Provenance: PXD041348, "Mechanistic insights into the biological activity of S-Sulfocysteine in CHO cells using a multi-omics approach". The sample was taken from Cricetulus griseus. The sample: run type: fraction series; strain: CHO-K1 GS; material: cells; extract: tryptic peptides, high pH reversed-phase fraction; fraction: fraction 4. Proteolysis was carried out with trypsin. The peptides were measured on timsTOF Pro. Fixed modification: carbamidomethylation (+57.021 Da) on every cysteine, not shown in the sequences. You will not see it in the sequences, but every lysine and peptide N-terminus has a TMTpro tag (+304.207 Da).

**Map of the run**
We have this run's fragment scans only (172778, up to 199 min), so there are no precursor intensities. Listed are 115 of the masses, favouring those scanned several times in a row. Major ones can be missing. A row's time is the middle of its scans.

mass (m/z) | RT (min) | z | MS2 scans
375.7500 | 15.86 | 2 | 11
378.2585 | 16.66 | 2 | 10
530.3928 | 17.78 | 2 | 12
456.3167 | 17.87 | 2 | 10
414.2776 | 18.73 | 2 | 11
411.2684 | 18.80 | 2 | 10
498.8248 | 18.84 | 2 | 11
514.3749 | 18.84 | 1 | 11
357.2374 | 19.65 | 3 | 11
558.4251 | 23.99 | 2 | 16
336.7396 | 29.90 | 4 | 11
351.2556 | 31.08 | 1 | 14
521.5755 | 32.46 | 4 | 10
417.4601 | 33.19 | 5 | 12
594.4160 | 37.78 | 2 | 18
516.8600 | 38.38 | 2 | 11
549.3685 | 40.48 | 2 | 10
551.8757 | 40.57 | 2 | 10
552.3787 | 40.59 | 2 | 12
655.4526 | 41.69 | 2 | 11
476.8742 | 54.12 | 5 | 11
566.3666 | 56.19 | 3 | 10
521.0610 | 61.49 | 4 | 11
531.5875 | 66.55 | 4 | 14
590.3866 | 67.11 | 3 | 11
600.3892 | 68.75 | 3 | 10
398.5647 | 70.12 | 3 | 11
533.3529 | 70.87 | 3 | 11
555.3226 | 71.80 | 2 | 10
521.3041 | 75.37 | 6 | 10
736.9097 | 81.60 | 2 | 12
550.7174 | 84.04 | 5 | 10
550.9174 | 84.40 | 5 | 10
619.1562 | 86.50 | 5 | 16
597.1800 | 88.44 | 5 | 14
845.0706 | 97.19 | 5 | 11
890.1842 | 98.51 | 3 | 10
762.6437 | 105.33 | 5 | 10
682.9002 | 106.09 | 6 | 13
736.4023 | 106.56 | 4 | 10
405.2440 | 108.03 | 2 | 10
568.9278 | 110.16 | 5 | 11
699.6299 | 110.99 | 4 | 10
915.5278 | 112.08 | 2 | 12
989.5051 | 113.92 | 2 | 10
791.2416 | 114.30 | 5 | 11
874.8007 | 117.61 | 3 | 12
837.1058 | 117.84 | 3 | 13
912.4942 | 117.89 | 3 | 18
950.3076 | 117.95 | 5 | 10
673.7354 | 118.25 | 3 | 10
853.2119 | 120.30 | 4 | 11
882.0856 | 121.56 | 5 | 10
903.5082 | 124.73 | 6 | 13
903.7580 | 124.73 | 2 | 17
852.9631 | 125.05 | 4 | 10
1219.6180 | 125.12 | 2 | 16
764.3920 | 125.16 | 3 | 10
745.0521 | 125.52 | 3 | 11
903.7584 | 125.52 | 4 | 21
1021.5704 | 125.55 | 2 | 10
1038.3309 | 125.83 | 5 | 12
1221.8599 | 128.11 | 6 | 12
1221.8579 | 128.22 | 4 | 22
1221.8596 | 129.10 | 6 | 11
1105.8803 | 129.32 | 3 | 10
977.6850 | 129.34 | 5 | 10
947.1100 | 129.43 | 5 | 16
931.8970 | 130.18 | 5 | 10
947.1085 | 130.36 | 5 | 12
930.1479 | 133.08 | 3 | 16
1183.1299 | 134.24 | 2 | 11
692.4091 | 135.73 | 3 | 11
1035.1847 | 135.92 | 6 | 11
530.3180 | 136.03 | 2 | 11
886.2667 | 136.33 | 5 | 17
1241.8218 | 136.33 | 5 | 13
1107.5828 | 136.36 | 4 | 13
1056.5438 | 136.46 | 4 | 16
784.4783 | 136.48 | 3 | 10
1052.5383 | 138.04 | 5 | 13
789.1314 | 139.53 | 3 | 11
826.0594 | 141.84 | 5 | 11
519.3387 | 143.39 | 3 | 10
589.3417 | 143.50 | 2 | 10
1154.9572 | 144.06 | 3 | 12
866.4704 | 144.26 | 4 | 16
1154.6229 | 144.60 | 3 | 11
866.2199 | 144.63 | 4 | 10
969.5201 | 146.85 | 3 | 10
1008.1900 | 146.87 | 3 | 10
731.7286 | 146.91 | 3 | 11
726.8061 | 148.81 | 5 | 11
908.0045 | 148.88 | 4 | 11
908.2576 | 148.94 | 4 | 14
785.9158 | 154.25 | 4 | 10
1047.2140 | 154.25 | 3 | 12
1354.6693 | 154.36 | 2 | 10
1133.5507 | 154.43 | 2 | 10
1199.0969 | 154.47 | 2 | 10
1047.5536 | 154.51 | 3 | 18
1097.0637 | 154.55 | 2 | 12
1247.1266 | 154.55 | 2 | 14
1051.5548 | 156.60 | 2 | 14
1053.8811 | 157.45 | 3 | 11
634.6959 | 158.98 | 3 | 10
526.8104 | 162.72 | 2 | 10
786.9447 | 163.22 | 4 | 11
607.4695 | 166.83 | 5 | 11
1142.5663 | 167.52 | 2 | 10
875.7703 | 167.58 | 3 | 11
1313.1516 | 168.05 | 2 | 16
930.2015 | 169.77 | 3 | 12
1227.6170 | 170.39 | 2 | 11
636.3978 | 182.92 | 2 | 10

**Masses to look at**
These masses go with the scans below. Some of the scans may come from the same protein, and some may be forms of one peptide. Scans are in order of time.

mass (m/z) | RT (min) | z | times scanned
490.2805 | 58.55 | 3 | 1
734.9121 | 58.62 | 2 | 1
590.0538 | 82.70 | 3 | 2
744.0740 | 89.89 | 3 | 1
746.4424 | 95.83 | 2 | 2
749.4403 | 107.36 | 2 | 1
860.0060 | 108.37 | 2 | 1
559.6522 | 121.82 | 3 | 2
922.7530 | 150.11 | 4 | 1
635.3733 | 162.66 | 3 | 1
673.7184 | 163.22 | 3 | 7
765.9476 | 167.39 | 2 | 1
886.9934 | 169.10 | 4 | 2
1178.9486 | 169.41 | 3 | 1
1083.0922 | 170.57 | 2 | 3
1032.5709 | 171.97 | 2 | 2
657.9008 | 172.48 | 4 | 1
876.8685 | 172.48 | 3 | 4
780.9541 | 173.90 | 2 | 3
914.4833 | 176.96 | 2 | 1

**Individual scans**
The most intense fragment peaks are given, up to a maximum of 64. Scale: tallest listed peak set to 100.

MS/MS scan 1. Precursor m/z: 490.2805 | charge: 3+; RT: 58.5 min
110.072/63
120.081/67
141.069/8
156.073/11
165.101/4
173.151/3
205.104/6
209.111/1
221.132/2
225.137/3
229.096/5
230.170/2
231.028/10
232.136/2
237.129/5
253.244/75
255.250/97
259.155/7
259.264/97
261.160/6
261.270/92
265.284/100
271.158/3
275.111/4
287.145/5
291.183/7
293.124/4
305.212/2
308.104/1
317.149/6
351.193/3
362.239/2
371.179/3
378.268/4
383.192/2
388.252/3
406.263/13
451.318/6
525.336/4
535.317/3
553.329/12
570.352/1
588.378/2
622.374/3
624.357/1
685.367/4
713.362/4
Best candidate: TFCPAHK
Assignment confidence: very high, 98%
Assignments:
110.072/63 = imm. H
120.081/67 = imm. F
141.069/8 = unknown
156.073/11 = unknown
165.101/4 = unknown
173.151/3 = unknown
205.104/6 = unknown
209.111/1 = unknown
221.132/2 = unknown
225.137/3 = unknown
229.096/5 = unknown
230.170/2 = unknown
231.028/10 = unknown
232.136/2 = unknown
237.129/5 = unknown
253.244/75 = unknown
255.250/97 = unknown
259.155/7 = unknown
259.264/97 = unknown
261.160/6 = unknown
261.270/92 = unknown
265.284/100 = unknown
271.158/3 = unknown
275.111/4 = unknown
287.145/5 = unknown
291.183/7 = unknown
293.124/4 = unknown
305.212/2 = tag ion
308.104/1 = unknown
317.149/6 = unknown
351.193/3 = unknown
362.239/2 = unknown
371.179/3 = unknown
378.268/4 = a1
383.192/2 = unknown
388.252/3 = unknown
406.263/13 = b1
451.318/6 = y1
525.336/4 = a2
535.317/3 = b2-H2O
553.329/12 = b2
570.352/1 = unknown
588.378/2 = y2
622.374/3 = unknown
624.357/1 = unknown
685.367/4 = a3
713.362/4 = b3

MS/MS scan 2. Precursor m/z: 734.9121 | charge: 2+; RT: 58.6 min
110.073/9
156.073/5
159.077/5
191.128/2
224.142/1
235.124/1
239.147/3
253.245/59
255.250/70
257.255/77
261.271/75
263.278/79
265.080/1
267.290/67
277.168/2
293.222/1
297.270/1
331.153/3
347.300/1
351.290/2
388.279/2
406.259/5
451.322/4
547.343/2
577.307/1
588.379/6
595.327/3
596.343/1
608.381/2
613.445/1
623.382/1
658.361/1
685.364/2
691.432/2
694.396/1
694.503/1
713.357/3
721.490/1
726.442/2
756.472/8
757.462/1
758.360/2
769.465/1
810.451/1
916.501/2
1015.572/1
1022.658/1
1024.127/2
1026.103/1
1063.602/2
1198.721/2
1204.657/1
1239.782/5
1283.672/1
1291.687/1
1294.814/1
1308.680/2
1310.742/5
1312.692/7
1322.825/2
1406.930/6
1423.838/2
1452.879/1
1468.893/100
The same neutral mass as scan 1, in a different charge state and at about the same time. Recurring here: that scan's b1, b3, y1 and y2.
Best candidate: TFCPAHK
Assignment confidence: high, 90%
Assignments:
110.073/9 = imm. H
156.073/5 = unknown
159.077/5 = unknown
191.128/2 = unknown
224.142/1 = unknown
235.124/1 = unknown
239.147/3 = unknown
253.245/59 = unknown
255.250/70 = unknown
257.255/77 = unknown
261.271/75 = unknown
263.278/79 = unknown
265.080/1 = unknown
267.290/67 = unknown
277.168/2 = unknown
293.222/1 = unknown
297.270/1 = unknown
331.153/3 = unknown
347.300/1 = unknown
351.290/2 = unknown
388.279/2 = unknown
406.259/5 = b1
451.322/4 = y1
547.343/2 = unknown
577.307/1 = unknown
588.379/6 = y2
595.327/3 = unknown
596.343/1 = unknown
608.381/2 = unknown
613.445/1 = unknown
623.382/1 = unknown
658.361/1 = unknown
685.364/2 = a3
691.432/2 = unknown
694.396/1 = unknown
694.503/1 = unknown
713.357/3 = b3
721.490/1 = unknown
726.442/2 = unknown
756.472/8 = y4
757.462/1 = unknown
758.360/2 = unknown
769.465/1 = unknown
810.451/1 = unknown
916.501/2 = y5
1015.572/1 = unknown
1022.658/1 = unknown
1024.127/2 = unknown
1026.103/1 = unknown
1063.602/2 = unknown
1198.721/2 = unknown
1204.657/1 = unknown
1239.782/5 = unknown
1283.672/1 = unknown
1291.687/1 = unknown
1294.814/1 = unknown
1308.680/2 = unknown
1310.742/5 = unknown
1312.692/7 = unknown
1322.825/2 = unknown
1406.930/6 = unknown
1423.838/2 = unknown
1452.879/1 = unknown
1468.893/100 = unknown

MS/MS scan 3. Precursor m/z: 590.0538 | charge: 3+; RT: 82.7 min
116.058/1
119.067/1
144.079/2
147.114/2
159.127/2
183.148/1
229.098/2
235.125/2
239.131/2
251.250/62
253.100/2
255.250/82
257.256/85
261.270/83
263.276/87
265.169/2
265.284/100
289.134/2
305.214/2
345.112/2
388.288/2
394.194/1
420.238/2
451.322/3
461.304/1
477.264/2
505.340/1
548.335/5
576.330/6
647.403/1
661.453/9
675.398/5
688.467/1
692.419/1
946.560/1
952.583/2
Best candidate: DGVVKPLK
Assignment confidence: high, 90%
Assignments:
116.058/1 = unknown
119.067/1 = unknown
144.079/2 = unknown
147.114/2 = unknown
159.127/2 = unknown
183.148/1 = unknown
229.098/2 = unknown
235.125/2 = unknown
239.131/2 = unknown
251.250/62 = unknown
253.100/2 = unknown
255.250/82 = unknown
257.256/85 = unknown
261.270/83 = unknown
263.276/87 = unknown
265.169/2 = unknown
265.284/100 = unknown
289.134/2 = unknown
305.214/2 = tag ion
345.112/2 = unknown
388.288/2 = unknown
394.194/1 = unknown
420.238/2 = b1
451.322/3 = y1
461.304/1 = unknown
477.264/2 = b2
505.340/1 = unknown
548.335/5 = a3
576.330/6 = b3
647.403/1 = a4
661.453/9 = y3
675.398/5 = b4
688.467/1 = unknown
692.419/1 = unknown
946.560/1 = unknown
952.583/2 = unknown

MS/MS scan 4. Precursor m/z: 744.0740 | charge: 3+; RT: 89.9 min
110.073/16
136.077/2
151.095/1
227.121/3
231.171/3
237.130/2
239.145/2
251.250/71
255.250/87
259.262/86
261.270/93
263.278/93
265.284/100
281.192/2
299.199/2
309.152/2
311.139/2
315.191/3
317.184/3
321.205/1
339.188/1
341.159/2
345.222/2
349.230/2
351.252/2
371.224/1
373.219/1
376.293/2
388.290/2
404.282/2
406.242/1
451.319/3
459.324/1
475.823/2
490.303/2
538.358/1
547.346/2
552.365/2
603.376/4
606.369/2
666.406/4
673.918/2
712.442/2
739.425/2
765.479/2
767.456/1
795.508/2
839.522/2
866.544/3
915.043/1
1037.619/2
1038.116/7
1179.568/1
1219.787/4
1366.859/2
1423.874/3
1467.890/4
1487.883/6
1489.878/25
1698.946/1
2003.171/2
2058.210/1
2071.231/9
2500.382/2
Best candidate: QGIHVLVSTSNASSLEGAR
Assignment confidence: low, 60%
Runners-up: none of these (low, 40%)
Assignments:
110.073/16 = imm. H
136.077/2 = unknown
151.095/1 = unknown
227.121/3 = unknown
231.171/3 = unknown
237.130/2 = unknown
239.145/2 = unknown
251.250/71 = unknown
255.250/87 = unknown
259.262/86 = unknown
261.270/93 = unknown
263.278/93 = unknown
265.284/100 = unknown
281.192/2 = unknown
299.199/2 = unknown
309.152/2 = unknown
311.139/2 = unknown
315.191/3 = unknown
317.184/3 = unknown
321.205/1 = unknown
339.188/1 = unknown
341.159/2 = unknown
345.222/2 = unknown
349.230/2 = unknown
351.252/2 = unknown
371.224/1 = unknown
373.219/1 = unknown
376.293/2 = unknown
388.290/2 = unknown
404.282/2 = unknown
406.242/1 = unknown
451.319/3 = unknown
459.324/1 = unknown
475.823/2 = unknown
490.303/2 = b2
538.358/1 = unknown
547.346/2 = unknown
552.365/2 = unknown
603.376/4 = b3
606.369/2 = unknown
666.406/4 = unknown
673.918/2 = unknown
712.442/2 = unknown
739.425/2 = unknown
765.479/2 = unknown
767.456/1 = unknown
795.508/2 = unknown
839.522/2 = b5
866.544/3 = unknown
915.043/1 = unknown
1037.619/2 = unknown
1038.116/7 = unknown
1179.568/1 = y12
1219.787/4 = unknown
1366.859/2 = unknown
1423.874/3 = unknown
1467.890/4 = unknown
1487.883/6 = unknown
1489.878/25 = unknown
1698.946/1 = unknown
2003.171/2 = unknown
2058.210/1 = unknown
2071.231/9 = unknown
2500.382/2 = unknown

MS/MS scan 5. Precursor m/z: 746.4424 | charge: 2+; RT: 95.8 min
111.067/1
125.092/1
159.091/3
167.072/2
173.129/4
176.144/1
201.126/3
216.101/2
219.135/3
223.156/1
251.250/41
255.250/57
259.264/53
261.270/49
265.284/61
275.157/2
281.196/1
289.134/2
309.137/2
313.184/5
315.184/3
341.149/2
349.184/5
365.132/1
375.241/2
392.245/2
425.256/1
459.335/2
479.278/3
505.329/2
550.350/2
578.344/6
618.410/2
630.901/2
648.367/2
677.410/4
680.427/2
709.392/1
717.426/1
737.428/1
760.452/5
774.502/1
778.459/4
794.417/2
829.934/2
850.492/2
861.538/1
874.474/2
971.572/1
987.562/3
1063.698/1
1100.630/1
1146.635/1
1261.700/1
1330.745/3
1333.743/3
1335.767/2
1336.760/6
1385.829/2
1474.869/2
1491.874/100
Best candidate: SILGVSQQSLR
Assignment confidence: moderate, 75%
Runners-up: none of these (very low, 25%)
Assignments:
111.067/1 = unknown
125.092/1 = unknown
159.091/3 = unknown
167.072/2 = unknown
173.129/4 = unknown
176.144/1 = unknown
201.126/3 = unknown
216.101/2 = unknown
219.135/3 = unknown
223.156/1 = unknown
251.250/41 = unknown
255.250/57 = unknown
259.264/53 = unknown
261.270/49 = unknown
265.284/61 = unknown
275.157/2 = unknown
281.196/1 = unknown
289.134/2 = unknown
309.137/2 = unknown
313.184/5 = unknown
315.184/3 = unknown
341.149/2 = unknown
349.184/5 = unknown
365.132/1 = unknown
375.241/2 = y3
392.245/2 = b1
425.256/1 = unknown
459.335/2 = unknown
479.278/3 = unknown
505.329/2 = b2
550.350/2 = unknown
578.344/6 = unknown
618.410/2 = b3
630.901/2 = unknown
648.367/2 = unknown
677.410/4 = unknown
680.427/2 = unknown
709.392/1 = unknown
717.426/1 = unknown
737.428/1 = p-H2O++
760.452/5 = unknown
774.502/1 = b5
778.459/4 = unknown
794.417/2 = unknown
829.934/2 = unknown
850.492/2 = unknown
861.538/1 = b6
874.474/2 = y8
971.572/1 = b7-H2O
987.562/3 = y9
1063.698/1 = unknown
1100.630/1 = y10
1146.635/1 = unknown
1261.700/1 = unknown
1330.745/3 = unknown
1333.743/3 = unknown
1335.767/2 = unknown
1336.760/6 = unknown
1385.829/2 = unknown
1474.869/2 = unknown
1491.874/100 = p

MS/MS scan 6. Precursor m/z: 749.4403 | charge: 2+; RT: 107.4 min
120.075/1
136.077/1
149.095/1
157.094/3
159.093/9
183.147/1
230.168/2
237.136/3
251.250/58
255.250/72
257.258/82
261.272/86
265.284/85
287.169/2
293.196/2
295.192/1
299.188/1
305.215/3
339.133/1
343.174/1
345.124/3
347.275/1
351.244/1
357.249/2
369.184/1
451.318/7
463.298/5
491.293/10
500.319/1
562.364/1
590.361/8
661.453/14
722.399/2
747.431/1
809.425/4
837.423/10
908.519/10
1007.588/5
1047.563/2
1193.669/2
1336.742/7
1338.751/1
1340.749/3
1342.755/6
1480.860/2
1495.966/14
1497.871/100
Best candidate: WVCSPLK
Assignment confidence: high, 90%
Assignments:
120.075/1 = unknown
136.077/1 = unknown
149.095/1 = unknown
157.094/3 = unknown
159.093/9 = imm. W
183.147/1 = unknown
230.168/2 = unknown
237.136/3 = unknown
251.250/58 = unknown
255.250/72 = unknown
257.258/82 = unknown
261.272/86 = unknown
265.284/85 = unknown
287.169/2 = unknown
293.196/2 = unknown
295.192/1 = unknown
299.188/1 = unknown
305.215/3 = tag ion
339.133/1 = unknown
343.174/1 = unknown
345.124/3 = unknown
347.275/1 = unknown
351.244/1 = unknown
357.249/2 = unknown
369.184/1 = unknown
451.318/7 = y1
463.298/5 = a1
491.293/10 = b1
500.319/1 = unknown
562.364/1 = a2
590.361/8 = b2
661.453/14 = y3
722.399/2 = a3
747.431/1 = unknown
809.425/4 = a4
837.423/10 = b4
908.519/10 = y5
1007.588/5 = y6
1047.563/2 = b6
1193.669/2 = unknown
1336.742/7 = unknown
1338.751/1 = unknown
1340.749/3 = unknown
1342.755/6 = unknown
1480.860/2 = unknown
1495.966/14 = unknown
1497.871/100 = p

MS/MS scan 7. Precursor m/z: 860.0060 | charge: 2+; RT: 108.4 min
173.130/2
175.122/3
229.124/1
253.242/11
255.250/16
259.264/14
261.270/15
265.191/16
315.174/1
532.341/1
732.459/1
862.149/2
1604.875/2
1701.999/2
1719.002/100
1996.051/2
Best candidate: QVSILGVSQQSLR
Assignment confidence: high, 85%
Runners-up: none of these (very low, 15%)
Assignments:
173.130/2 = unknown
175.122/3 = y1
229.124/1 = unknown
253.242/11 = unknown
255.250/16 = unknown
259.264/14 = unknown
261.270/15 = unknown
265.191/16 = unknown
315.174/1 = unknown
532.341/1 = b2
732.459/1 = b4
862.149/2 = unknown
1604.875/2 = unknown
1701.999/2 = unknown
1719.002/100 = p
1996.051/2 = unknown

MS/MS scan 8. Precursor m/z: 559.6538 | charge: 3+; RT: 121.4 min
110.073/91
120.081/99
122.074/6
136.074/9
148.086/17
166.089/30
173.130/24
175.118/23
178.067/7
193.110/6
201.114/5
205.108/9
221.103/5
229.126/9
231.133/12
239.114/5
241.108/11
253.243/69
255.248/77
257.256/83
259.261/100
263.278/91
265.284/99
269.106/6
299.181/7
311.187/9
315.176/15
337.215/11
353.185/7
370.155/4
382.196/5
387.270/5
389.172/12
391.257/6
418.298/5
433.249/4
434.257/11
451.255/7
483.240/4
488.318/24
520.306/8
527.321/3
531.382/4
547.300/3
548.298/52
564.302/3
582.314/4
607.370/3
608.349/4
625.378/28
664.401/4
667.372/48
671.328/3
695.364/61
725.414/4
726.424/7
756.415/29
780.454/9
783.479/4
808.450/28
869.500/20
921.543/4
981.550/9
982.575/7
Best candidate: EGGFLLMHTVLR
Assignment confidence: very high, 99%
Assignments:
110.073/91 = imm. H
120.081/99 = imm. F
122.074/6 = unknown
136.074/9 = unknown
148.086/17 = unknown
166.089/30 = unknown
173.130/24 = unknown
175.118/23 = y1
178.067/7 = unknown
193.110/6 = unknown
201.114/5 = unknown
205.108/9 = unknown
221.103/5 = unknown
229.126/9 = unknown
231.133/12 = unknown
239.114/5 = unknown
241.108/11 = unknown
253.243/69 = unknown
255.248/77 = unknown
257.256/83 = unknown
259.261/100 = unknown
263.278/91 = unknown
265.284/99 = unknown
269.106/6 = unknown
299.181/7 = unknown
311.187/9 = unknown
315.176/15 = unknown
337.215/11 = unknown
353.185/7 = unknown
370.155/4 = internal-MHT
382.196/5 = unknown
387.270/5 = y3
389.172/12 = unknown
391.257/6 = unknown
418.298/5 = unknown
433.249/4 = unknown
434.257/11 = b1
451.255/7 = unknown
483.240/4 = internal-LMHT
488.318/24 = y4
520.306/8 = a3
527.321/3 = unknown
531.382/4 = unknown
547.300/3 = unknown
548.298/52 = b3
564.302/3 = unknown
582.314/4 = unknown
607.370/3 = y5-H2O
608.349/4 = y5-NH3
625.378/28 = y5
664.401/4 = unknown
667.372/48 = a4
671.328/3 = unknown
695.364/61 = b4
725.414/4 = unknown
726.424/7 = unknown
756.415/29 = y6
780.454/9 = a5
783.479/4 = unknown
808.450/28 = b5
869.500/20 = y7
921.543/4 = b6
981.550/9 = unknown
982.575/7 = y8

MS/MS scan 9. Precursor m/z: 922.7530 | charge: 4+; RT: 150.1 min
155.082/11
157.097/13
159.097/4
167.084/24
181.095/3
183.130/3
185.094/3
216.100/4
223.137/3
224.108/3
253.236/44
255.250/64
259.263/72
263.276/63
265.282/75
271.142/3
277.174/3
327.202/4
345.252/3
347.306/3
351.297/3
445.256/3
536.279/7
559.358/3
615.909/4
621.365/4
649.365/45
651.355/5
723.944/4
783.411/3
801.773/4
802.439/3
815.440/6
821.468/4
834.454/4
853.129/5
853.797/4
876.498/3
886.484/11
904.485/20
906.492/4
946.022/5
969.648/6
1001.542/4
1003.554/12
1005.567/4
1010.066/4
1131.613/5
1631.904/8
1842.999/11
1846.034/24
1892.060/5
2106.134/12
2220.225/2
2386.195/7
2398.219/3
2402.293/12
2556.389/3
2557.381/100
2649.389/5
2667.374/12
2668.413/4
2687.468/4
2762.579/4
Best candidate: ACLPSAVQPGPSLSQEEWESLFSKK
Assignment confidence: very high, 99%
Assignments:
155.082/11 = unknown
157.097/13 = unknown
159.097/4 = unknown
167.084/24 = unknown
181.095/3 = unknown
183.130/3 = unknown
185.094/3 = unknown
216.100/4 = unknown
223.137/3 = unknown
224.108/3 = unknown
253.236/44 = unknown
255.250/64 = unknown
259.263/72 = unknown
263.276/63 = unknown
265.282/75 = unknown
271.142/3 = unknown
277.174/3 = unknown
327.202/4 = unknown
345.252/3 = unknown
347.306/3 = unknown
351.297/3 = unknown
445.256/3 = unknown
536.279/7 = b2
559.358/3 = y4++
615.909/4 = y5++
621.365/4 = a3
649.365/45 = b3
651.355/5 = unknown
723.944/4 = y7++
783.411/3 = unknown
801.773/4 = y15+++
802.439/3 = unknown
815.440/6 = b5-H2O
821.468/4 = unknown
834.454/4 = unknown
853.129/5 = y17+++
853.797/4 = unknown
876.498/3 = unknown
886.484/11 = b6-H2O
904.485/20 = b6
906.492/4 = unknown
946.022/5 = y10++
969.648/6 = unknown
1001.542/4 = y11-NH3++
1003.554/12 = b7
1005.567/4 = unknown
1010.066/4 = unknown
1131.613/5 = b8
1631.904/8 = unknown
1842.999/11 = unknown
1846.034/24 = unknown
1892.060/5 = unknown
2106.134/12 = y12
2220.225/2 = unknown
2386.195/7 = unknown
2398.219/3 = unknown
2402.293/12 = unknown
2556.389/3 = unknown
2557.381/100 = y17
2649.389/5 = unknown
2667.374/12 = unknown
2668.413/4 = y18-NH3
2687.468/4 = unknown
2762.579/4 = unknown

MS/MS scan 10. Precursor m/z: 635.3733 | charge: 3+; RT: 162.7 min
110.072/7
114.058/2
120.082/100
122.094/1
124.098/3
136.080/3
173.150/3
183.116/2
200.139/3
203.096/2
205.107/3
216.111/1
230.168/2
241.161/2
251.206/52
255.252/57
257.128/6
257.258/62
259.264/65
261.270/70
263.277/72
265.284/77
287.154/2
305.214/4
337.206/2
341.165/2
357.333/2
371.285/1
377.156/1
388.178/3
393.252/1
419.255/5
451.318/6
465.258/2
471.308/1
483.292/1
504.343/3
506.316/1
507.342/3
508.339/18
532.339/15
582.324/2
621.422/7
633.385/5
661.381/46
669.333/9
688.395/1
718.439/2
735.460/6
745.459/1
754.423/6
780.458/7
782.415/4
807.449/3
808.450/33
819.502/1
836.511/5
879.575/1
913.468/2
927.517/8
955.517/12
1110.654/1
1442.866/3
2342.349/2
Best candidate: NLEFFLTNLGK
Assignment confidence: very high, 99%
Assignments:
110.072/7 = unknown
114.058/2 = unknown
120.082/100 = imm. F
122.094/1 = unknown
124.098/3 = unknown
136.080/3 = unknown
173.150/3 = unknown
183.116/2 = unknown
200.139/3 = unknown
203.096/2 = unknown
205.107/3 = unknown
216.111/1 = unknown
230.168/2 = unknown
241.161/2 = unknown
251.206/52 = unknown
255.252/57 = unknown
257.128/6 = unknown
257.258/62 = unknown
259.264/65 = unknown
261.270/70 = unknown
263.277/72 = unknown
265.284/77 = unknown
287.154/2 = unknown
305.214/4 = tag ion
337.206/2 = unknown
341.165/2 = unknown
357.333/2 = unknown
371.285/1 = unknown
377.156/1 = unknown
388.178/3 = unknown
393.252/1 = unknown
419.255/5 = b1
451.318/6 = y1
465.258/2 = unknown
471.308/1 = unknown
483.292/1 = unknown
504.343/3 = a2
506.316/1 = unknown
507.342/3 = unknown
508.339/18 = y2
532.339/15 = b2
582.324/2 = unknown
621.422/7 = y3
633.385/5 = a3
661.381/46 = b3
669.333/9 = unknown
688.395/1 = unknown
718.439/2 = y4-NH3
735.460/6 = y4
745.459/1 = unknown
754.423/6 = unknown
780.458/7 = a4
782.415/4 = unknown
807.449/3 = unknown
808.450/33 = b4
819.502/1 = unknown
836.511/5 = y5
879.575/1 = unknown
913.468/2 = unknown
927.517/8 = a5
955.517/12 = b5
1110.654/1 = unknown
1442.866/3 = unknown
2342.349/2 = unknown

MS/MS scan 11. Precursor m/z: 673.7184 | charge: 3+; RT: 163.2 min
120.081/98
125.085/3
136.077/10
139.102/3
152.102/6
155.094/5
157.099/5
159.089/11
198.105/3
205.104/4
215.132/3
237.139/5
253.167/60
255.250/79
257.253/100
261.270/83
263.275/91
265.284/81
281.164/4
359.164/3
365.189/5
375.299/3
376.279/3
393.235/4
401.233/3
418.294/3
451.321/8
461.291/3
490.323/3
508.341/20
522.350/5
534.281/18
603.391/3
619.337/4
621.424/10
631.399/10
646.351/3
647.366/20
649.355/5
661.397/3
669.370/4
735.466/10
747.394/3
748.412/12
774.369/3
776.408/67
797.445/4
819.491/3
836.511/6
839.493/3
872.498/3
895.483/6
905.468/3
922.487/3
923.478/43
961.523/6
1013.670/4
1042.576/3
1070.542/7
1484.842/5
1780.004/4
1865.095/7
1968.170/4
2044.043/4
Against scan 10, the neutral mass is about 115.04 Da heavier. The peaks in common include that scan's y1, y2, y3, y4 and y5. Moved by the same mass: that scan's b1 to 534.28 (b2 here), b2 to 647.37 (b3 here), b3 to 776.41 (b4 here), b4 to 923.48 (b5 here), b5 to 1070.54 (b6 here).
Best candidate: DNLEFFLTNLGK
Assignment confidence: very high, 99%
Assignments:
120.081/98 = imm. F
125.085/3 = unknown
136.077/10 = unknown
139.102/3 = unknown
152.102/6 = unknown
155.094/5 = unknown
157.099/5 = unknown
159.089/11 = unknown
198.105/3 = unknown
205.104/4 = unknown
215.132/3 = unknown
237.139/5 = unknown
253.167/60 = unknown
255.250/79 = unknown
257.253/100 = unknown
261.270/83 = unknown
263.275/91 = unknown
265.284/81 = unknown
281.164/4 = unknown
359.164/3 = unknown
365.189/5 = unknown
375.299/3 = unknown
376.279/3 = unknown
393.235/4 = unknown
401.233/3 = unknown
418.294/3 = unknown
451.321/8 = y1
461.291/3 = unknown
490.323/3 = unknown
508.341/20 = y2
522.350/5 = unknown
534.281/18 = b2
603.391/3 = unknown
619.337/4 = unknown
621.424/10 = y3
631.399/10 = unknown
646.351/3 = unknown
647.366/20 = b3
649.355/5 = unknown
661.397/3 = unknown
669.370/4 = unknown
735.466/10 = y4
747.394/3 = unknown
748.412/12 = a4
774.369/3 = unknown
776.408/67 = b4
797.445/4 = unknown
819.491/3 = y5-NH3
836.511/6 = y5
839.493/3 = unknown
872.498/3 = unknown
895.483/6 = a5
905.468/3 = b5-H2O
922.487/3 = unknown
923.478/43 = b5
961.523/6 = unknown
1013.670/4 = unknown
1042.576/3 = unknown
1070.542/7 = b6
1484.842/5 = unknown
1780.004/4 = unknown
1865.095/7 = unknown
1968.170/4 = unknown
2044.043/4 = unknown

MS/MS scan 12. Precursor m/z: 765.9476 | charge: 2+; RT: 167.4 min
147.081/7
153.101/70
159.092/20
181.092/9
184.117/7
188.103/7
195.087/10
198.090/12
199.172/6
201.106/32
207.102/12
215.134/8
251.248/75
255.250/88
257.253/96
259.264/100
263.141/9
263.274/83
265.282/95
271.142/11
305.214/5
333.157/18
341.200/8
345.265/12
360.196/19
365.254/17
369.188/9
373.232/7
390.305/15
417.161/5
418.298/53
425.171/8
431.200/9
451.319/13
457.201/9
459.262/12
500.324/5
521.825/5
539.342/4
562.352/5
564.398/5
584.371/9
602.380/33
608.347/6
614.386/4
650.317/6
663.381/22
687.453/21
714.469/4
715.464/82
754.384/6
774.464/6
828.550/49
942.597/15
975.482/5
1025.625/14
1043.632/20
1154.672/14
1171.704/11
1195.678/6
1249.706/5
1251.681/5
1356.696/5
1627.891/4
Best candidate: IPSLLNTQPML
Assignment confidence: very high, 99%
Assignments:
147.081/7 = unknown
153.101/70 = unknown
159.092/20 = unknown
181.092/9 = unknown
184.117/7 = unknown
188.103/7 = unknown
195.087/10 = unknown
198.090/12 = unknown
199.172/6 = unknown
201.106/32 = unknown
207.102/12 = unknown
215.134/8 = unknown
251.248/75 = unknown
255.250/88 = unknown
257.253/96 = unknown
259.264/100 = unknown
263.141/9 = y2
263.274/83 = unknown
265.282/95 = unknown
271.142/11 = unknown
305.214/5 = tag ion
333.157/18 = unknown
341.200/8 = unknown
345.265/12 = unknown
360.196/19 = y3
365.254/17 = unknown
369.188/9 = unknown
373.232/7 = unknown
390.305/15 = a1
417.161/5 = unknown
418.298/53 = b1
425.171/8 = unknown
431.200/9 = unknown
451.319/13 = unknown
457.201/9 = unknown
459.262/12 = unknown
500.324/5 = unknown
521.825/5 = unknown
539.342/4 = unknown
562.352/5 = unknown
564.398/5 = unknown
584.371/9 = b3-H2O
602.380/33 = b3
608.347/6 = unknown
614.386/4 = unknown
650.317/6 = unknown
663.381/22 = unknown
687.453/21 = unknown
714.469/4 = unknown
715.464/82 = b4
754.384/6 = unknown
774.464/6 = unknown
828.550/49 = b5
942.597/15 = b6
975.482/5 = unknown
1025.625/14 = b7-H2O
1043.632/20 = b7
1154.672/14 = b8-NH3
1171.704/11 = b8
1195.678/6 = unknown
1249.706/5 = unknown
1251.681/5 = unknown
1356.696/5 = unknown
1627.891/4 = unknown

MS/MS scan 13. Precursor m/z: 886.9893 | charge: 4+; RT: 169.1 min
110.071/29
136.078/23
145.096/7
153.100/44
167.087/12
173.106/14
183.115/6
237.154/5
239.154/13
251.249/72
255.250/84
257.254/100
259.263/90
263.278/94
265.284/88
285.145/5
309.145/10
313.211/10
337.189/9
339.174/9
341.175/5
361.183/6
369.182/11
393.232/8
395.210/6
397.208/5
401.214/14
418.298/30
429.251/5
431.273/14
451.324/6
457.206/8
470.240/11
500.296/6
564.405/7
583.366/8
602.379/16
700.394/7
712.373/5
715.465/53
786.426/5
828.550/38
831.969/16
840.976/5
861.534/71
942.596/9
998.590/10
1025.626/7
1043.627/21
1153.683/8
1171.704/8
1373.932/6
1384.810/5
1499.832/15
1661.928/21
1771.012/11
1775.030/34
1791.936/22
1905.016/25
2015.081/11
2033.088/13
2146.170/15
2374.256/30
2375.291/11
Compared with scan 12, the neutral mass is about 2014.05 Da heavier. Shared peaks include scan 12's b1, b3, b4, b5, b6, b7 and b8. Moved by the same mass: that scan's y3 to 2374.26 (y18 here).
Best candidate: IPSLLNTQPMLQLEYTATDLHPEALK
Assignment confidence: very high, 99%
Assignments:
110.071/29 = imm. H
136.078/23 = imm. Y
145.096/7 = unknown
153.100/44 = unknown
167.087/12 = unknown
173.106/14 = unknown
183.115/6 = unknown
237.154/5 = unknown
239.154/13 = unknown
251.249/72 = unknown
255.250/84 = unknown
257.254/100 = unknown
259.263/90 = unknown
263.278/94 = unknown
265.284/88 = unknown
285.145/5 = unknown
309.145/10 = unknown
313.211/10 = unknown
337.189/9 = unknown
339.174/9 = unknown
341.175/5 = unknown
361.183/6 = unknown
369.182/11 = unknown
393.232/8 = unknown
395.210/6 = unknown
397.208/5 = unknown
401.214/14 = unknown
418.298/30 = b1
429.251/5 = unknown
431.273/14 = y5++
451.324/6 = y1
457.206/8 = unknown
470.240/11 = internal-QPML
500.296/6 = unknown
564.405/7 = y2
583.366/8 = unknown
602.379/16 = b3
700.394/7 = unknown
712.373/5 = internal-PMLQLE
715.465/53 = b4
786.426/5 = unknown
828.550/38 = b5
831.969/16 = y12++
840.976/5 = unknown
861.534/71 = y5
942.596/9 = b6
998.590/10 = y6
1025.626/7 = b7-H2O
1043.627/21 = b7
1153.683/8 = b8-H2O
1171.704/8 = b8
1373.932/6 = unknown
1384.810/5 = unknown
1499.832/15 = y11
1661.928/21 = unknown
1771.012/11 = unknown
1775.030/34 = unknown
1791.936/22 = y13
1905.016/25 = y14
2015.081/11 = y15-H2O
2033.088/13 = y15
2146.170/15 = y16
2374.256/30 = y18
2375.291/11 = unknown

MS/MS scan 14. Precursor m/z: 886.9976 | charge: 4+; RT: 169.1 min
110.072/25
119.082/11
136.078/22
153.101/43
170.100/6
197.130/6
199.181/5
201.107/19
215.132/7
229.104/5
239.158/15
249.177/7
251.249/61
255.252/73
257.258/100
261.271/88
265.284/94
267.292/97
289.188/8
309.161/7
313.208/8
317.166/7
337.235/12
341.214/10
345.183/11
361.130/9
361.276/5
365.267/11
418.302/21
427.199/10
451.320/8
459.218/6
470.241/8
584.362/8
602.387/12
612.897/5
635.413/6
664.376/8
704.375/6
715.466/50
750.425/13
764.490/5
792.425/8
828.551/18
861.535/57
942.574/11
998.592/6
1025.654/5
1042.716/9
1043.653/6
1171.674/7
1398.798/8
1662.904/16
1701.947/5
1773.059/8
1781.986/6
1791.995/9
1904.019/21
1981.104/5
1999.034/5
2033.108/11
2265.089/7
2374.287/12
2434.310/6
Same precursor as scan 13 and at about the same time. Recurring here: that scan's b3, b4, b5, y1, y5, y6, y15 and y18.
Best candidate: IPSLLNTQPMLQLEYTATDLHPEALK
Assignment confidence: very high, 99%
Assignments:
110.072/25 = imm. H
119.082/11 = unknown
136.078/22 = imm. Y
153.101/43 = unknown
170.100/6 = unknown
197.130/6 = unknown
199.181/5 = unknown
201.107/19 = unknown
215.132/7 = unknown
229.104/5 = unknown
239.158/15 = unknown
249.177/7 = unknown
251.249/61 = unknown
255.252/73 = unknown
257.258/100 = unknown
261.271/88 = unknown
265.284/94 = unknown
267.292/97 = unknown
289.188/8 = unknown
309.161/7 = unknown
313.208/8 = unknown
317.166/7 = unknown
337.235/12 = unknown
341.214/10 = unknown
345.183/11 = unknown
361.130/9 = unknown
361.276/5 = unknown
365.267/11 = unknown
418.302/21 = b1
427.199/10 = unknown
451.320/8 = y1
459.218/6 = unknown
470.241/8 = unknown
584.362/8 = b3-H2O
602.387/12 = b3
612.897/5 = unknown
635.413/6 = unknown
664.376/8 = y9++
704.375/6 = unknown
715.466/50 = b4
750.425/13 = y11++
764.490/5 = y4
792.425/8 = unknown
828.551/18 = b5
861.535/57 = y5
942.574/11 = unknown
998.592/6 = y6
1025.654/5 = unknown
1042.716/9 = unknown
1043.653/6 = b7
1171.674/7 = unknown
1398.798/8 = y10
1662.904/16 = y12
1701.947/5 = unknown
1773.059/8 = unknown
1781.986/6 = unknown
1791.995/9 = unknown
1904.019/21 = unknown
1981.104/5 = unknown
1999.034/5 = unknown
2033.108/11 = y15
2265.089/7 = unknown
2374.287/12 = y18
2434.310/6 = b19

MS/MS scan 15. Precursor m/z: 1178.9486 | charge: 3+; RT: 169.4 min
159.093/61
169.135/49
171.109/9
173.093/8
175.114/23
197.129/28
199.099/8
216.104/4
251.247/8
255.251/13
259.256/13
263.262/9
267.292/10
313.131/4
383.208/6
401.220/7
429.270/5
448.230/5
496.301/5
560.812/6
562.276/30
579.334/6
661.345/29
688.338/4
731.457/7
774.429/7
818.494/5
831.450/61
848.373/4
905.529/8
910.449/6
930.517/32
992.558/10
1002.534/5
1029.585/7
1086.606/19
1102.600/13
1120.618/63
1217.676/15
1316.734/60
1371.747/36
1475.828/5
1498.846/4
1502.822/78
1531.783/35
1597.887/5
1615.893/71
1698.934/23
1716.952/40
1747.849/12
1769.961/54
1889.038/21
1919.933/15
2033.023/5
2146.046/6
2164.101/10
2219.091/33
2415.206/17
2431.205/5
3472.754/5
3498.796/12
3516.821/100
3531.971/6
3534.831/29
Best candidate: ILAESSSQPVWLTATDCPTSGVVGLVNCLR
Assignment confidence: very high, 99%
Assignments:
159.093/61 = imm. W
169.135/49 = internal-PV-CO
171.109/9 = unknown
173.093/8 = internal-TA
175.114/23 = unknown
197.129/28 = internal-PV
199.099/8 = unknown
216.104/4 = y3-NH3++
251.247/8 = unknown
255.251/13 = unknown
259.256/13 = unknown
263.262/9 = unknown
267.292/10 = unknown
313.131/4 = unknown
383.208/6 = internal-PVW
401.220/7 = internal-WLT
429.270/5 = unknown
448.230/5 = y3
496.301/5 = unknown
560.812/6 = unknown
562.276/30 = y4
579.334/6 = unknown
661.345/29 = y5
688.338/4 = unknown
731.457/7 = b4
774.429/7 = y6
818.494/5 = b5
831.450/61 = y7
848.373/4 = unknown
905.529/8 = b6
910.449/6 = unknown
930.517/32 = y8
992.558/10 = b7
1002.534/5 = unknown
1029.585/7 = y9
1086.606/19 = y10
1102.600/13 = b8-H2O
1120.618/63 = b8
1217.676/15 = b9
1316.734/60 = b10
1371.747/36 = y13
1475.828/5 = unknown
1498.846/4 = unknown
1502.822/78 = b11
1531.783/35 = y14
1597.887/5 = b12-H2O
1615.893/71 = b12
1698.934/23 = b13-H2O
1716.952/40 = b13
1747.849/12 = y16
1769.961/54 = b14-H2O
1889.038/21 = b15
1919.933/15 = y18
2033.023/5 = y19
2146.046/6 = unknown
2164.101/10 = b17
2219.091/33 = y20
2415.206/17 = y22
2431.205/5 = b20-H2O
3472.754/5 = unknown
3498.796/12 = unknown
3516.821/100 = unknown
3531.971/6 = unknown
3534.831/29 = p

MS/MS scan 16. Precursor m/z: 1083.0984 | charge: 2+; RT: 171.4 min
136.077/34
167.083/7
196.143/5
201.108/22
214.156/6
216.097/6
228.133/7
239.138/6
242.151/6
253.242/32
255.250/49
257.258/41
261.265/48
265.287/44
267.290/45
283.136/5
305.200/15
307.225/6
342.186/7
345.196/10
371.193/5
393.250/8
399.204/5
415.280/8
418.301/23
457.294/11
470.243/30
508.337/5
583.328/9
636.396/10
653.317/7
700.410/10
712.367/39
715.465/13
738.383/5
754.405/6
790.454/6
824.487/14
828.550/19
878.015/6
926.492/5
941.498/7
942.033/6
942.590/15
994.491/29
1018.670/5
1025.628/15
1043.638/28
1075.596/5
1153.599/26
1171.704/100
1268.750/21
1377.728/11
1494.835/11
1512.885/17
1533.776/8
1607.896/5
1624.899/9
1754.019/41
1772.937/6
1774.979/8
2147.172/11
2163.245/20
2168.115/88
Against scan 12, this peptide measures about 634.30 Da heavier. Recurring here: scan 12's b1, b4, b5, b6, b7 and b8. Moved by the same mass: scan 12's y3 to 994.49 (y8 here).
Best candidate: IPSLLNTQPMLQLEYT
Assignment confidence: very high, 99%
Assignments:
136.077/34 = imm. Y
167.083/7 = unknown
196.143/5 = unknown
201.108/22 = unknown
214.156/6 = unknown
216.097/6 = unknown
228.133/7 = unknown
239.138/6 = unknown
242.151/6 = unknown
253.242/32 = unknown
255.250/49 = unknown
257.258/41 = unknown
261.265/48 = unknown
265.287/44 = unknown
267.290/45 = unknown
283.136/5 = unknown
305.200/15 = unknown
307.225/6 = unknown
342.186/7 = internal-PML
345.196/10 = unknown
371.193/5 = internal-QLE
393.250/8 = unknown
399.204/5 = unknown
415.280/8 = unknown
418.301/23 = b1
457.294/11 = unknown
470.243/30 = internal-QPML
508.337/5 = unknown
583.328/9 = internal-PMLQL
636.396/10 = unknown
653.317/7 = y5
700.410/10 = unknown
712.367/39 = internal-PMLQLE
715.465/13 = b4
738.383/5 = unknown
754.405/6 = unknown
790.454/6 = unknown
824.487/14 = unknown
828.550/19 = b5
878.015/6 = unknown
926.492/5 = unknown
941.498/7 = unknown
942.033/6 = unknown
942.590/15 = b6
994.491/29 = y8
1018.670/5 = unknown
1025.628/15 = b7-H2O
1043.638/28 = b7
1075.596/5 = unknown
1153.599/26 = unknown
1171.704/100 = b8
1268.750/21 = b9
1377.728/11 = unknown
1494.835/11 = unknown
1512.885/17 = b11
1533.776/8 = unknown
1607.896/5 = unknown
1624.899/9 = unknown
1754.019/41 = b13
1772.937/6 = unknown
1774.979/8 = unknown
2147.172/11 = unknown
2163.245/20 = unknown
2168.115/88 = unknown

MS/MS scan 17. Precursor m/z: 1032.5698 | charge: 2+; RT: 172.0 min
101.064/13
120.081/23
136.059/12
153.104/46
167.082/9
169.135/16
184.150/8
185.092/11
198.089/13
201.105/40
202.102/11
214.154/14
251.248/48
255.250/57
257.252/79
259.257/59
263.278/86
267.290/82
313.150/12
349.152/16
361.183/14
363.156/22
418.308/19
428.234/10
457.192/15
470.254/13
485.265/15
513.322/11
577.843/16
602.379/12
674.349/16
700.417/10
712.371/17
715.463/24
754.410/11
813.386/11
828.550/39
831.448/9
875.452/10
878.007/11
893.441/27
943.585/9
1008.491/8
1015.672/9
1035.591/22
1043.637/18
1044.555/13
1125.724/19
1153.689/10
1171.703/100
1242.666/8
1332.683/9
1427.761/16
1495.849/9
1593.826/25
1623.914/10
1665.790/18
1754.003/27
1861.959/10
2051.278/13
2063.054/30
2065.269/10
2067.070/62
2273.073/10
Relative to scan 16, this peptide measures about 101.06 Da lighter. Recurring here: scan 16's b4, b5, b7, b8 and b13. Shifted by that mass: scan 16's y8 to 893.44 (y7 here).
Best candidate: IPSLLNTQPMLQLEY
Assignment confidence: moderate, 75%
Runners-up: none of these (very low, 25%)
Assignments:
101.064/13 = unknown
120.081/23 = unknown
136.059/12 = unknown
153.104/46 = unknown
167.082/9 = unknown
169.135/16 = unknown
184.150/8 = unknown
185.092/11 = unknown
198.089/13 = unknown
201.105/40 = unknown
202.102/11 = unknown
214.154/14 = unknown
251.248/48 = unknown
255.250/57 = unknown
257.252/79 = unknown
259.257/59 = unknown
263.278/86 = unknown
267.290/82 = unknown
313.150/12 = unknown
349.152/16 = unknown
361.183/14 = unknown
363.156/22 = unknown
418.308/19 = unknown
428.234/10 = unknown
457.192/15 = unknown
470.254/13 = unknown
485.265/15 = unknown
513.322/11 = unknown
577.843/16 = unknown
602.379/12 = b3
674.349/16 = unknown
700.417/10 = unknown
712.371/17 = unknown
715.463/24 = b4
754.410/11 = unknown
813.386/11 = unknown
828.550/39 = b5
831.448/9 = unknown
875.452/10 = unknown
878.007/11 = unknown
893.441/27 = y7
943.585/9 = unknown
1008.491/8 = unknown
1015.672/9 = unknown
1035.591/22 = unknown
1043.637/18 = b7
1044.555/13 = unknown
1125.724/19 = unknown
1153.689/10 = b8-H2O
1171.703/100 = b8
1242.666/8 = unknown
1332.683/9 = unknown
1427.761/16 = unknown
1495.849/9 = b11-NH3
1593.826/25 = unknown
1623.914/10 = b12-NH3
1665.790/18 = unknown
1754.003/27 = b13
1861.959/10 = unknown
2051.278/13 = unknown
2063.054/30 = unknown
2065.269/10 = unknown
2067.070/62 = unknown
2273.073/10 = unknown

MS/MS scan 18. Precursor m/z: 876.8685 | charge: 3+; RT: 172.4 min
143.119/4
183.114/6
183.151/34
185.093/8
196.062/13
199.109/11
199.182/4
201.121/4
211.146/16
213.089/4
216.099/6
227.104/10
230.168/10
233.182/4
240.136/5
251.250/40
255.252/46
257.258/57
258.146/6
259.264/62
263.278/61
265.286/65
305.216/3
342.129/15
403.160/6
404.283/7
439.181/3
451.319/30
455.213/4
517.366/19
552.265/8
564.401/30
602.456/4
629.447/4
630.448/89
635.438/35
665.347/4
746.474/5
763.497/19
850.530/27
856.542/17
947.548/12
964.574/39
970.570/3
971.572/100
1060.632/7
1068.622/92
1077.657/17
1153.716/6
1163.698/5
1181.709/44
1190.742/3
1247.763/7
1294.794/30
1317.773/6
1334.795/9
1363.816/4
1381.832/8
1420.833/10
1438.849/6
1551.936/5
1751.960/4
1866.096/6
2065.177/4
Best candidate: VLLPEDPLISGLLNSQALK
Assignment confidence: very high, 99%
Assignments:
143.119/4 = unknown
183.114/6 = internal-IS-H2O
183.151/34 = internal-LP-CO
185.093/8 = unknown
196.062/13 = unknown
199.109/11 = internal-PE-CO
199.182/4 = unknown
201.121/4 = internal-IS
211.146/16 = internal-LP
213.089/4 = unknown
216.099/6 = internal-SQ
227.104/10 = internal-PE
230.168/10 = unknown
233.182/4 = unknown
240.136/5 = internal-ISG-H2O
251.250/40 = unknown
255.252/46 = unknown
257.258/57 = unknown
258.146/6 = internal-ISG
259.264/62 = unknown
263.278/61 = unknown
265.286/65 = unknown
305.216/3 = tag ion
342.129/15 = internal-PED
403.160/6 = unknown
404.283/7 = b1
439.181/3 = internal-PEDP
451.319/30 = y1
455.213/4 = internal-LPED
517.366/19 = b2
552.265/8 = internal-PEDPL
564.401/30 = y2
602.456/4 = a3
629.447/4 = unknown
630.448/89 = b3
635.438/35 = y3
665.347/4 = internal-PEDPLI
746.474/5 = y4-NH3
763.497/19 = y4
850.530/27 = y5
856.542/17 = b5
947.548/12 = y6-NH3
964.574/39 = y6
970.570/3 = unknown
971.572/100 = b6
1060.632/7 = y7-NH3
1068.622/92 = b7
1077.657/17 = y7
1153.716/6 = a8
1163.698/5 = b8-H2O
1181.709/44 = b8
1190.742/3 = y8
1247.763/7 = y9
1294.794/30 = b9
1317.773/6 = y10-NH3
1334.795/9 = y10
1363.816/4 = b10-H2O
1381.832/8 = b10
1420.833/10 = b11-H2O
1438.849/6 = b11
1551.936/5 = b12
1751.960/4 = unknown
1866.096/6 = b15
2065.177/4 = b17

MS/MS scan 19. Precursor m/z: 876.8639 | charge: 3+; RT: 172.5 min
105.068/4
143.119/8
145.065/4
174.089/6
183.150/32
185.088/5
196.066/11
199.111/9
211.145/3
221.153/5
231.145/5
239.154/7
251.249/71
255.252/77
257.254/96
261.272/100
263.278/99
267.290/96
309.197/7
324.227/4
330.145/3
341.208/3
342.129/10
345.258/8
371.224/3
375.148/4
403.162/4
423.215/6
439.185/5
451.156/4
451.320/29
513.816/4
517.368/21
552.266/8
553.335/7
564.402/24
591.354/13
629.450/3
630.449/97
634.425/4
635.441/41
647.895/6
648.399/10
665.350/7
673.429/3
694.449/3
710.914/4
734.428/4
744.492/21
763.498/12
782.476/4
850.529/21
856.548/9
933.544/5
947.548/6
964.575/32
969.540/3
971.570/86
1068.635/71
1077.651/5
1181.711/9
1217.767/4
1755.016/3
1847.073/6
The same precursor as scan 18 and at about the same time. Recurring here: that scan's b8, y1, y2, y3, y4, y5, y6 and y7.
Best candidate: VLLPEDPLISGLLNSQALK
Assignment confidence: very high, 99%
Assignments:
105.068/4 = unknown
143.119/8 = unknown
145.065/4 = unknown
174.089/6 = unknown
183.150/32 = unknown
185.088/5 = unknown
196.066/11 = unknown
199.111/9 = unknown
211.145/3 = unknown
221.153/5 = unknown
231.145/5 = unknown
239.154/7 = unknown
251.249/71 = unknown
255.252/77 = unknown
257.254/96 = unknown
261.272/100 = unknown
263.278/99 = unknown
267.290/96 = unknown
309.197/7 = unknown
324.227/4 = internal-LLP
330.145/3 = unknown
341.208/3 = unknown
342.129/10 = internal-PED
345.258/8 = unknown
371.224/3 = unknown
375.148/4 = unknown
403.162/4 = unknown
423.215/6 = unknown
439.185/5 = internal-PEDP
451.156/4 = unknown
451.320/29 = y1
513.816/4 = unknown
517.368/21 = b2
552.266/8 = internal-PEDPL
553.335/7 = unknown
564.402/24 = y2
591.354/13 = unknown
629.450/3 = unknown
630.449/97 = b3
634.425/4 = unknown
635.441/41 = y3
647.895/6 = unknown
648.399/10 = unknown
665.350/7 = internal-PEDPLI
673.429/3 = unknown
694.449/3 = unknown
710.914/4 = unknown
734.428/4 = unknown
744.492/21 = unknown
763.498/12 = y4
782.476/4 = unknown
850.529/21 = y5
856.548/9 = b5
933.544/5 = unknown
947.548/6 = y6-NH3
964.575/32 = y6
969.540/3 = unknown
971.570/86 = b6
1068.635/71 = b7
1077.651/5 = y7
1181.711/9 = b8
1217.767/4 = unknown
1755.016/3 = y14-H2O
1847.073/6 = unknown

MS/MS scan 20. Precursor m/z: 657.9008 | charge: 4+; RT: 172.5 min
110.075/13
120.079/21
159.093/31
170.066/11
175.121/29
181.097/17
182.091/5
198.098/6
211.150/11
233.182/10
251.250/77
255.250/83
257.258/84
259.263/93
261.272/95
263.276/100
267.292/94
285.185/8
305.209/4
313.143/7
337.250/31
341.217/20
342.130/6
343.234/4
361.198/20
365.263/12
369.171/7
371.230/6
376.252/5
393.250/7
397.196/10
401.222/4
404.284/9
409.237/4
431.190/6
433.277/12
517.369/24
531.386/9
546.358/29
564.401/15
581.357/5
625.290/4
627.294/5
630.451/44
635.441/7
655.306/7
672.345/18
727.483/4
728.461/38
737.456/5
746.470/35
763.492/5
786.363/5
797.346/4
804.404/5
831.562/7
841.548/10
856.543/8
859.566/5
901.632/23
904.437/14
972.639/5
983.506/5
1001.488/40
Same neutral mass as scan 19, at another charge and at about the same time. The peaks in common include that scan's b2, b3, b5, y2, y3 and y4.
Best candidate: VLLPEDPLISGLLNSQALK
Assignment confidence: high, 90%
Assignments:
110.075/13 = unknown
120.079/21 = unknown
159.093/31 = unknown
170.066/11 = unknown
175.121/29 = unknown
181.097/17 = unknown
182.091/5 = unknown
198.098/6 = unknown
211.150/11 = unknown
233.182/10 = unknown
251.250/77 = unknown
255.250/83 = unknown
257.258/84 = unknown
259.263/93 = unknown
261.272/95 = unknown
263.276/100 = unknown
267.292/94 = unknown
285.185/8 = unknown
305.209/4 = unknown
313.143/7 = unknown
337.250/31 = unknown
341.217/20 = unknown
342.130/6 = unknown
343.234/4 = unknown
361.198/20 = unknown
365.263/12 = unknown
369.171/7 = unknown
371.230/6 = unknown
376.252/5 = unknown
393.250/7 = unknown
397.196/10 = unknown
401.222/4 = unknown
404.284/9 = b1
409.237/4 = unknown
431.190/6 = unknown
433.277/12 = unknown
517.369/24 = b2
531.386/9 = unknown
546.358/29 = unknown
564.401/15 = y2
581.357/5 = unknown
625.290/4 = unknown
627.294/5 = unknown
630.451/44 = b3
635.441/7 = y3
655.306/7 = unknown
672.345/18 = unknown
727.483/4 = unknown
728.461/38 = unknown
737.456/5 = unknown
746.470/35 = y4-NH3
763.492/5 = y4
786.363/5 = unknown
797.346/4 = unknown
804.404/5 = unknown
831.562/7 = unknown
841.548/10 = unknown
856.543/8 = b5
859.566/5 = unknown
901.632/23 = unknown
904.437/14 = unknown
972.639/5 = unknown
983.506/5 = unknown
1001.488/40 = unknown

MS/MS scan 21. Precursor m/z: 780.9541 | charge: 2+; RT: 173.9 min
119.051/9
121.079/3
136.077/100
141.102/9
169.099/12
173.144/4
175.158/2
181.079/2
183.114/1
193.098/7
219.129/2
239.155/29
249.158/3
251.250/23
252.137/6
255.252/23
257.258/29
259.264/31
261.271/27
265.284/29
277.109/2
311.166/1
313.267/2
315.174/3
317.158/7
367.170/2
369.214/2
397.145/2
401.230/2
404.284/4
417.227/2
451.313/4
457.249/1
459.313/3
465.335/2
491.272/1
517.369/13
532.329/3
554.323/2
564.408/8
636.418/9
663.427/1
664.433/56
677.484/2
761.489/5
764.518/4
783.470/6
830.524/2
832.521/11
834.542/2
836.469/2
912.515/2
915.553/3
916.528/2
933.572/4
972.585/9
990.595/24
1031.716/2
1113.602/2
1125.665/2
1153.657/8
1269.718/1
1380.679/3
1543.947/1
Best candidate: VLFPATGYLYL
Assignment confidence: very high, 99%
Assignments:
119.051/9 = unknown
121.079/3 = unknown
136.077/100 = imm. Y
141.102/9 = internal-PA-CO
169.099/12 = internal-PA
173.144/4 = unknown
175.158/2 = unknown
181.079/2 = unknown
183.114/1 = unknown
193.098/7 = unknown
219.129/2 = unknown
239.155/29 = unknown
249.158/3 = unknown
251.250/23 = unknown
252.137/6 = unknown
255.252/23 = unknown
257.258/29 = unknown
259.264/31 = unknown
261.271/27 = unknown
265.284/29 = unknown
277.109/2 = unknown
311.166/1 = unknown
313.267/2 = unknown
315.174/3 = unknown
317.158/7 = unknown
367.170/2 = unknown
369.214/2 = unknown
397.145/2 = unknown
401.230/2 = unknown
404.284/4 = b1
417.227/2 = unknown
451.313/4 = unknown
457.249/1 = unknown
459.313/3 = unknown
465.335/2 = unknown
491.272/1 = unknown
517.369/13 = b2
532.329/3 = unknown
554.323/2 = unknown
564.408/8 = unknown
636.418/9 = unknown
663.427/1 = unknown
664.433/56 = b3
677.484/2 = unknown
761.489/5 = b4
764.518/4 = unknown
783.470/6 = unknown
830.524/2 = unknown
832.521/11 = b5
834.542/2 = unknown
836.469/2 = unknown
912.515/2 = unknown
915.553/3 = b6-H2O
916.528/2 = unknown
933.572/4 = b6
972.585/9 = b7-H2O
990.595/24 = b7
1031.716/2 = unknown
1113.602/2 = unknown
1125.665/2 = a8
1153.657/8 = b8
1269.718/1 = unknown
1380.679/3 = unknown
1543.947/1 = unknown

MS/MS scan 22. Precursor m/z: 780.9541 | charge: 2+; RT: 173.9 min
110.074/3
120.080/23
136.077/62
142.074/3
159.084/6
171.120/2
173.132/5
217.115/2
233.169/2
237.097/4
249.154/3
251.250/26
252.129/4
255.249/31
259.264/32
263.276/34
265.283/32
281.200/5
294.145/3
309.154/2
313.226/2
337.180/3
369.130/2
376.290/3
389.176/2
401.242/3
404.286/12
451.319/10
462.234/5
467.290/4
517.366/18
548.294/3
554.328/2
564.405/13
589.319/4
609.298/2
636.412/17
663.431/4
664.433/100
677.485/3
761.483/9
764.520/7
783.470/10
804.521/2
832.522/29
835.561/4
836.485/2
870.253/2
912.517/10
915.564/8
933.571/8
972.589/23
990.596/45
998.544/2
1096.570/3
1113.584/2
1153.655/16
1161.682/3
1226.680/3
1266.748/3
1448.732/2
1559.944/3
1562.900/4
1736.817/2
Same precursor as scan 21 and at about the same time. Shared peaks include that scan's b1, b2, b3, b4, b5, b6, b7 and b8.
Best candidate: VLFPATGYLYL
Assignment confidence: very high, 99%
Assignments:
110.074/3 = unknown
120.080/23 = imm. F
136.077/62 = imm. Y
142.074/3 = unknown
159.084/6 = unknown
171.120/2 = unknown
173.132/5 = unknown
217.115/2 = unknown
233.169/2 = unknown
237.097/4 = unknown
249.154/3 = unknown
251.250/26 = unknown
252.129/4 = unknown
255.249/31 = unknown
259.264/32 = unknown
263.276/34 = unknown
265.283/32 = unknown
281.200/5 = unknown
294.145/3 = unknown
309.154/2 = unknown
313.226/2 = unknown
337.180/3 = unknown
369.130/2 = unknown
376.290/3 = a1
389.176/2 = unknown
401.242/3 = unknown
404.286/12 = b1
451.319/10 = unknown
462.234/5 = unknown
467.290/4 = unknown
517.366/18 = b2
548.294/3 = unknown
554.328/2 = unknown
564.405/13 = unknown
589.319/4 = unknown
609.298/2 = unknown
636.412/17 = unknown
663.431/4 = unknown
664.433/100 = b3
677.485/3 = unknown
761.483/9 = b4
764.520/7 = unknown
783.470/10 = unknown
804.521/2 = unknown
832.522/29 = b5
835.561/4 = unknown
836.485/2 = unknown
870.253/2 = unknown
912.517/10 = unknown
915.564/8 = b6-H2O
933.571/8 = b6
972.589/23 = b7-H2O
990.596/45 = b7
998.544/2 = unknown
1096.570/3 = unknown
1113.584/2 = unknown
1153.655/16 = b8
1161.682/3 = unknown
1226.680/3 = unknown
1266.748/3 = b9
1448.732/2 = unknown
1559.944/3 = unknown
1562.900/4 = unknown
1736.817/2 = unknown

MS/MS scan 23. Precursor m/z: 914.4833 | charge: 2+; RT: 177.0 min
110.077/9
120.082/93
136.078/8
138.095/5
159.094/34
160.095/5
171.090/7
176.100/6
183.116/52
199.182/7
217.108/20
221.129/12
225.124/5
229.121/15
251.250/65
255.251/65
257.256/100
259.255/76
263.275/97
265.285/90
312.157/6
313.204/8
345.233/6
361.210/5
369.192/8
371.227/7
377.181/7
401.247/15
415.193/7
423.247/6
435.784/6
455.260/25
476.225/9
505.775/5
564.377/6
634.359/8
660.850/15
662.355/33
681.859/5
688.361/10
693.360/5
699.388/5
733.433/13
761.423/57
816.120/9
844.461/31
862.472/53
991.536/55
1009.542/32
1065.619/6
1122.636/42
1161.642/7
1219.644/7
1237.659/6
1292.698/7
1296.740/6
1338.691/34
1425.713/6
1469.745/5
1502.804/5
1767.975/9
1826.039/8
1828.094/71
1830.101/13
Best candidate: GNWVTFLDTMLQV
Assignment confidence: very high, 99%
Assignments:
110.077/9 = unknown
120.082/93 = imm. F
136.078/8 = unknown
138.095/5 = unknown
159.094/34 = imm. W
160.095/5 = unknown
171.090/7 = unknown
176.100/6 = unknown
183.116/52 = unknown
199.182/7 = unknown
217.108/20 = unknown
221.129/12 = unknown
225.124/5 = unknown
229.121/15 = y2-NH3
251.250/65 = unknown
255.251/65 = unknown
257.256/100 = unknown
259.255/76 = unknown
263.275/97 = unknown
265.285/90 = unknown
312.157/6 = unknown
313.204/8 = unknown
345.233/6 = unknown
361.210/5 = unknown
369.192/8 = unknown
371.227/7 = unknown
377.181/7 = unknown
401.247/15 = unknown
415.193/7 = unknown
423.247/6 = unknown
435.784/6 = unknown
455.260/25 = unknown
476.225/9 = unknown
505.775/5 = unknown
564.377/6 = unknown
634.359/8 = a3
660.850/15 = unknown
662.355/33 = b3
681.859/5 = unknown
688.361/10 = unknown
693.360/5 = unknown
699.388/5 = unknown
733.433/13 = a4
761.423/57 = b4
816.120/9 = unknown
844.461/31 = b5-H2O
862.472/53 = b5
991.536/55 = b6-H2O
1009.542/32 = b6
1065.619/6 = unknown
1122.636/42 = b7
1161.642/7 = unknown
1219.644/7 = b8-H2O
1237.659/6 = b8
1292.698/7 = unknown
1296.740/6 = unknown
1338.691/34 = b9
1425.713/6 = unknown
1469.745/5 = b10
1502.804/5 = unknown
1767.975/9 = unknown
1826.039/8 = unknown
1828.094/71 = unknown
1830.101/13 = unknown

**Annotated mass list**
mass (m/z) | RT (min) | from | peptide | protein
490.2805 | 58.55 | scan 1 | TFCPAHK | Fasn
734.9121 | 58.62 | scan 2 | TFCPAHK | Fasn
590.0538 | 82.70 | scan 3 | DGVVKPLK | Fasn
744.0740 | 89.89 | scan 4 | QGIHVLVSTSNASSLEGAR (uncertain) | Fasn, if the peptide is right
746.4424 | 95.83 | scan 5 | SILGVSQQSLR (uncertain) | Fasn, if the peptide is right
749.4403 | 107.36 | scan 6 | WVCSPLK | Fasn
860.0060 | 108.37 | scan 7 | QVSILGVSQQSLR | Fasn
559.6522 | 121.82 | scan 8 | EGGFLLMHTVLR | Fasn
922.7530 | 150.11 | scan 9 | ACLPSAVQPGPSLSQEEWESLFSKK | Fasn
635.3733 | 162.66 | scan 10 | NLEFFLTNLGK | Fasn
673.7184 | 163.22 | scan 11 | DNLEFFLTNLGK | Fasn
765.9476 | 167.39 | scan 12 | IPSLLNTQPML | Fasn
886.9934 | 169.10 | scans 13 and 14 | IPSLLNTQPMLQLEYTATDLHPEALK | Fasn
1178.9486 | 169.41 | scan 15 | ILAESSSQPVWLTATDCPTSGVVGLVNCLR | Fasn
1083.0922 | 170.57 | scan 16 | IPSLLNTQPMLQLEYT | Fasn
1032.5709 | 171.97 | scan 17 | IPSLLNTQPMLQLEY (uncertain) | Fasn, if the peptide is right
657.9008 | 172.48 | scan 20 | VLLPEDPLISGLLNSQALK | Fasn
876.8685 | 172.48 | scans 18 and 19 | VLLPEDPLISGLLNSQALK | Fasn
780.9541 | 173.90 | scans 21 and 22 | VLFPATGYLYL | Fasn
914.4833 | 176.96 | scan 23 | GNWVTFLDTMLQV | Fasn

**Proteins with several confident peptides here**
- Scans 1, 2, 3, 6, 7, 8, 9, 10, 11, 12, 13, 14, 15, 16, 18, 19, 20, 21, 22 and 23: 15 peptides of Fatty acid synthase (Fasn, G3GXD7). These scans cover residues 791-802, 884-894, 1025-1048, 1202-1220, 1251-1276, 1333-1344, 1353-1377, 1424-1453, 1538-1544, 1812-1819 and 1871-1877 of its 2503 residues. Scans 4, 5 and 17 may belong here too.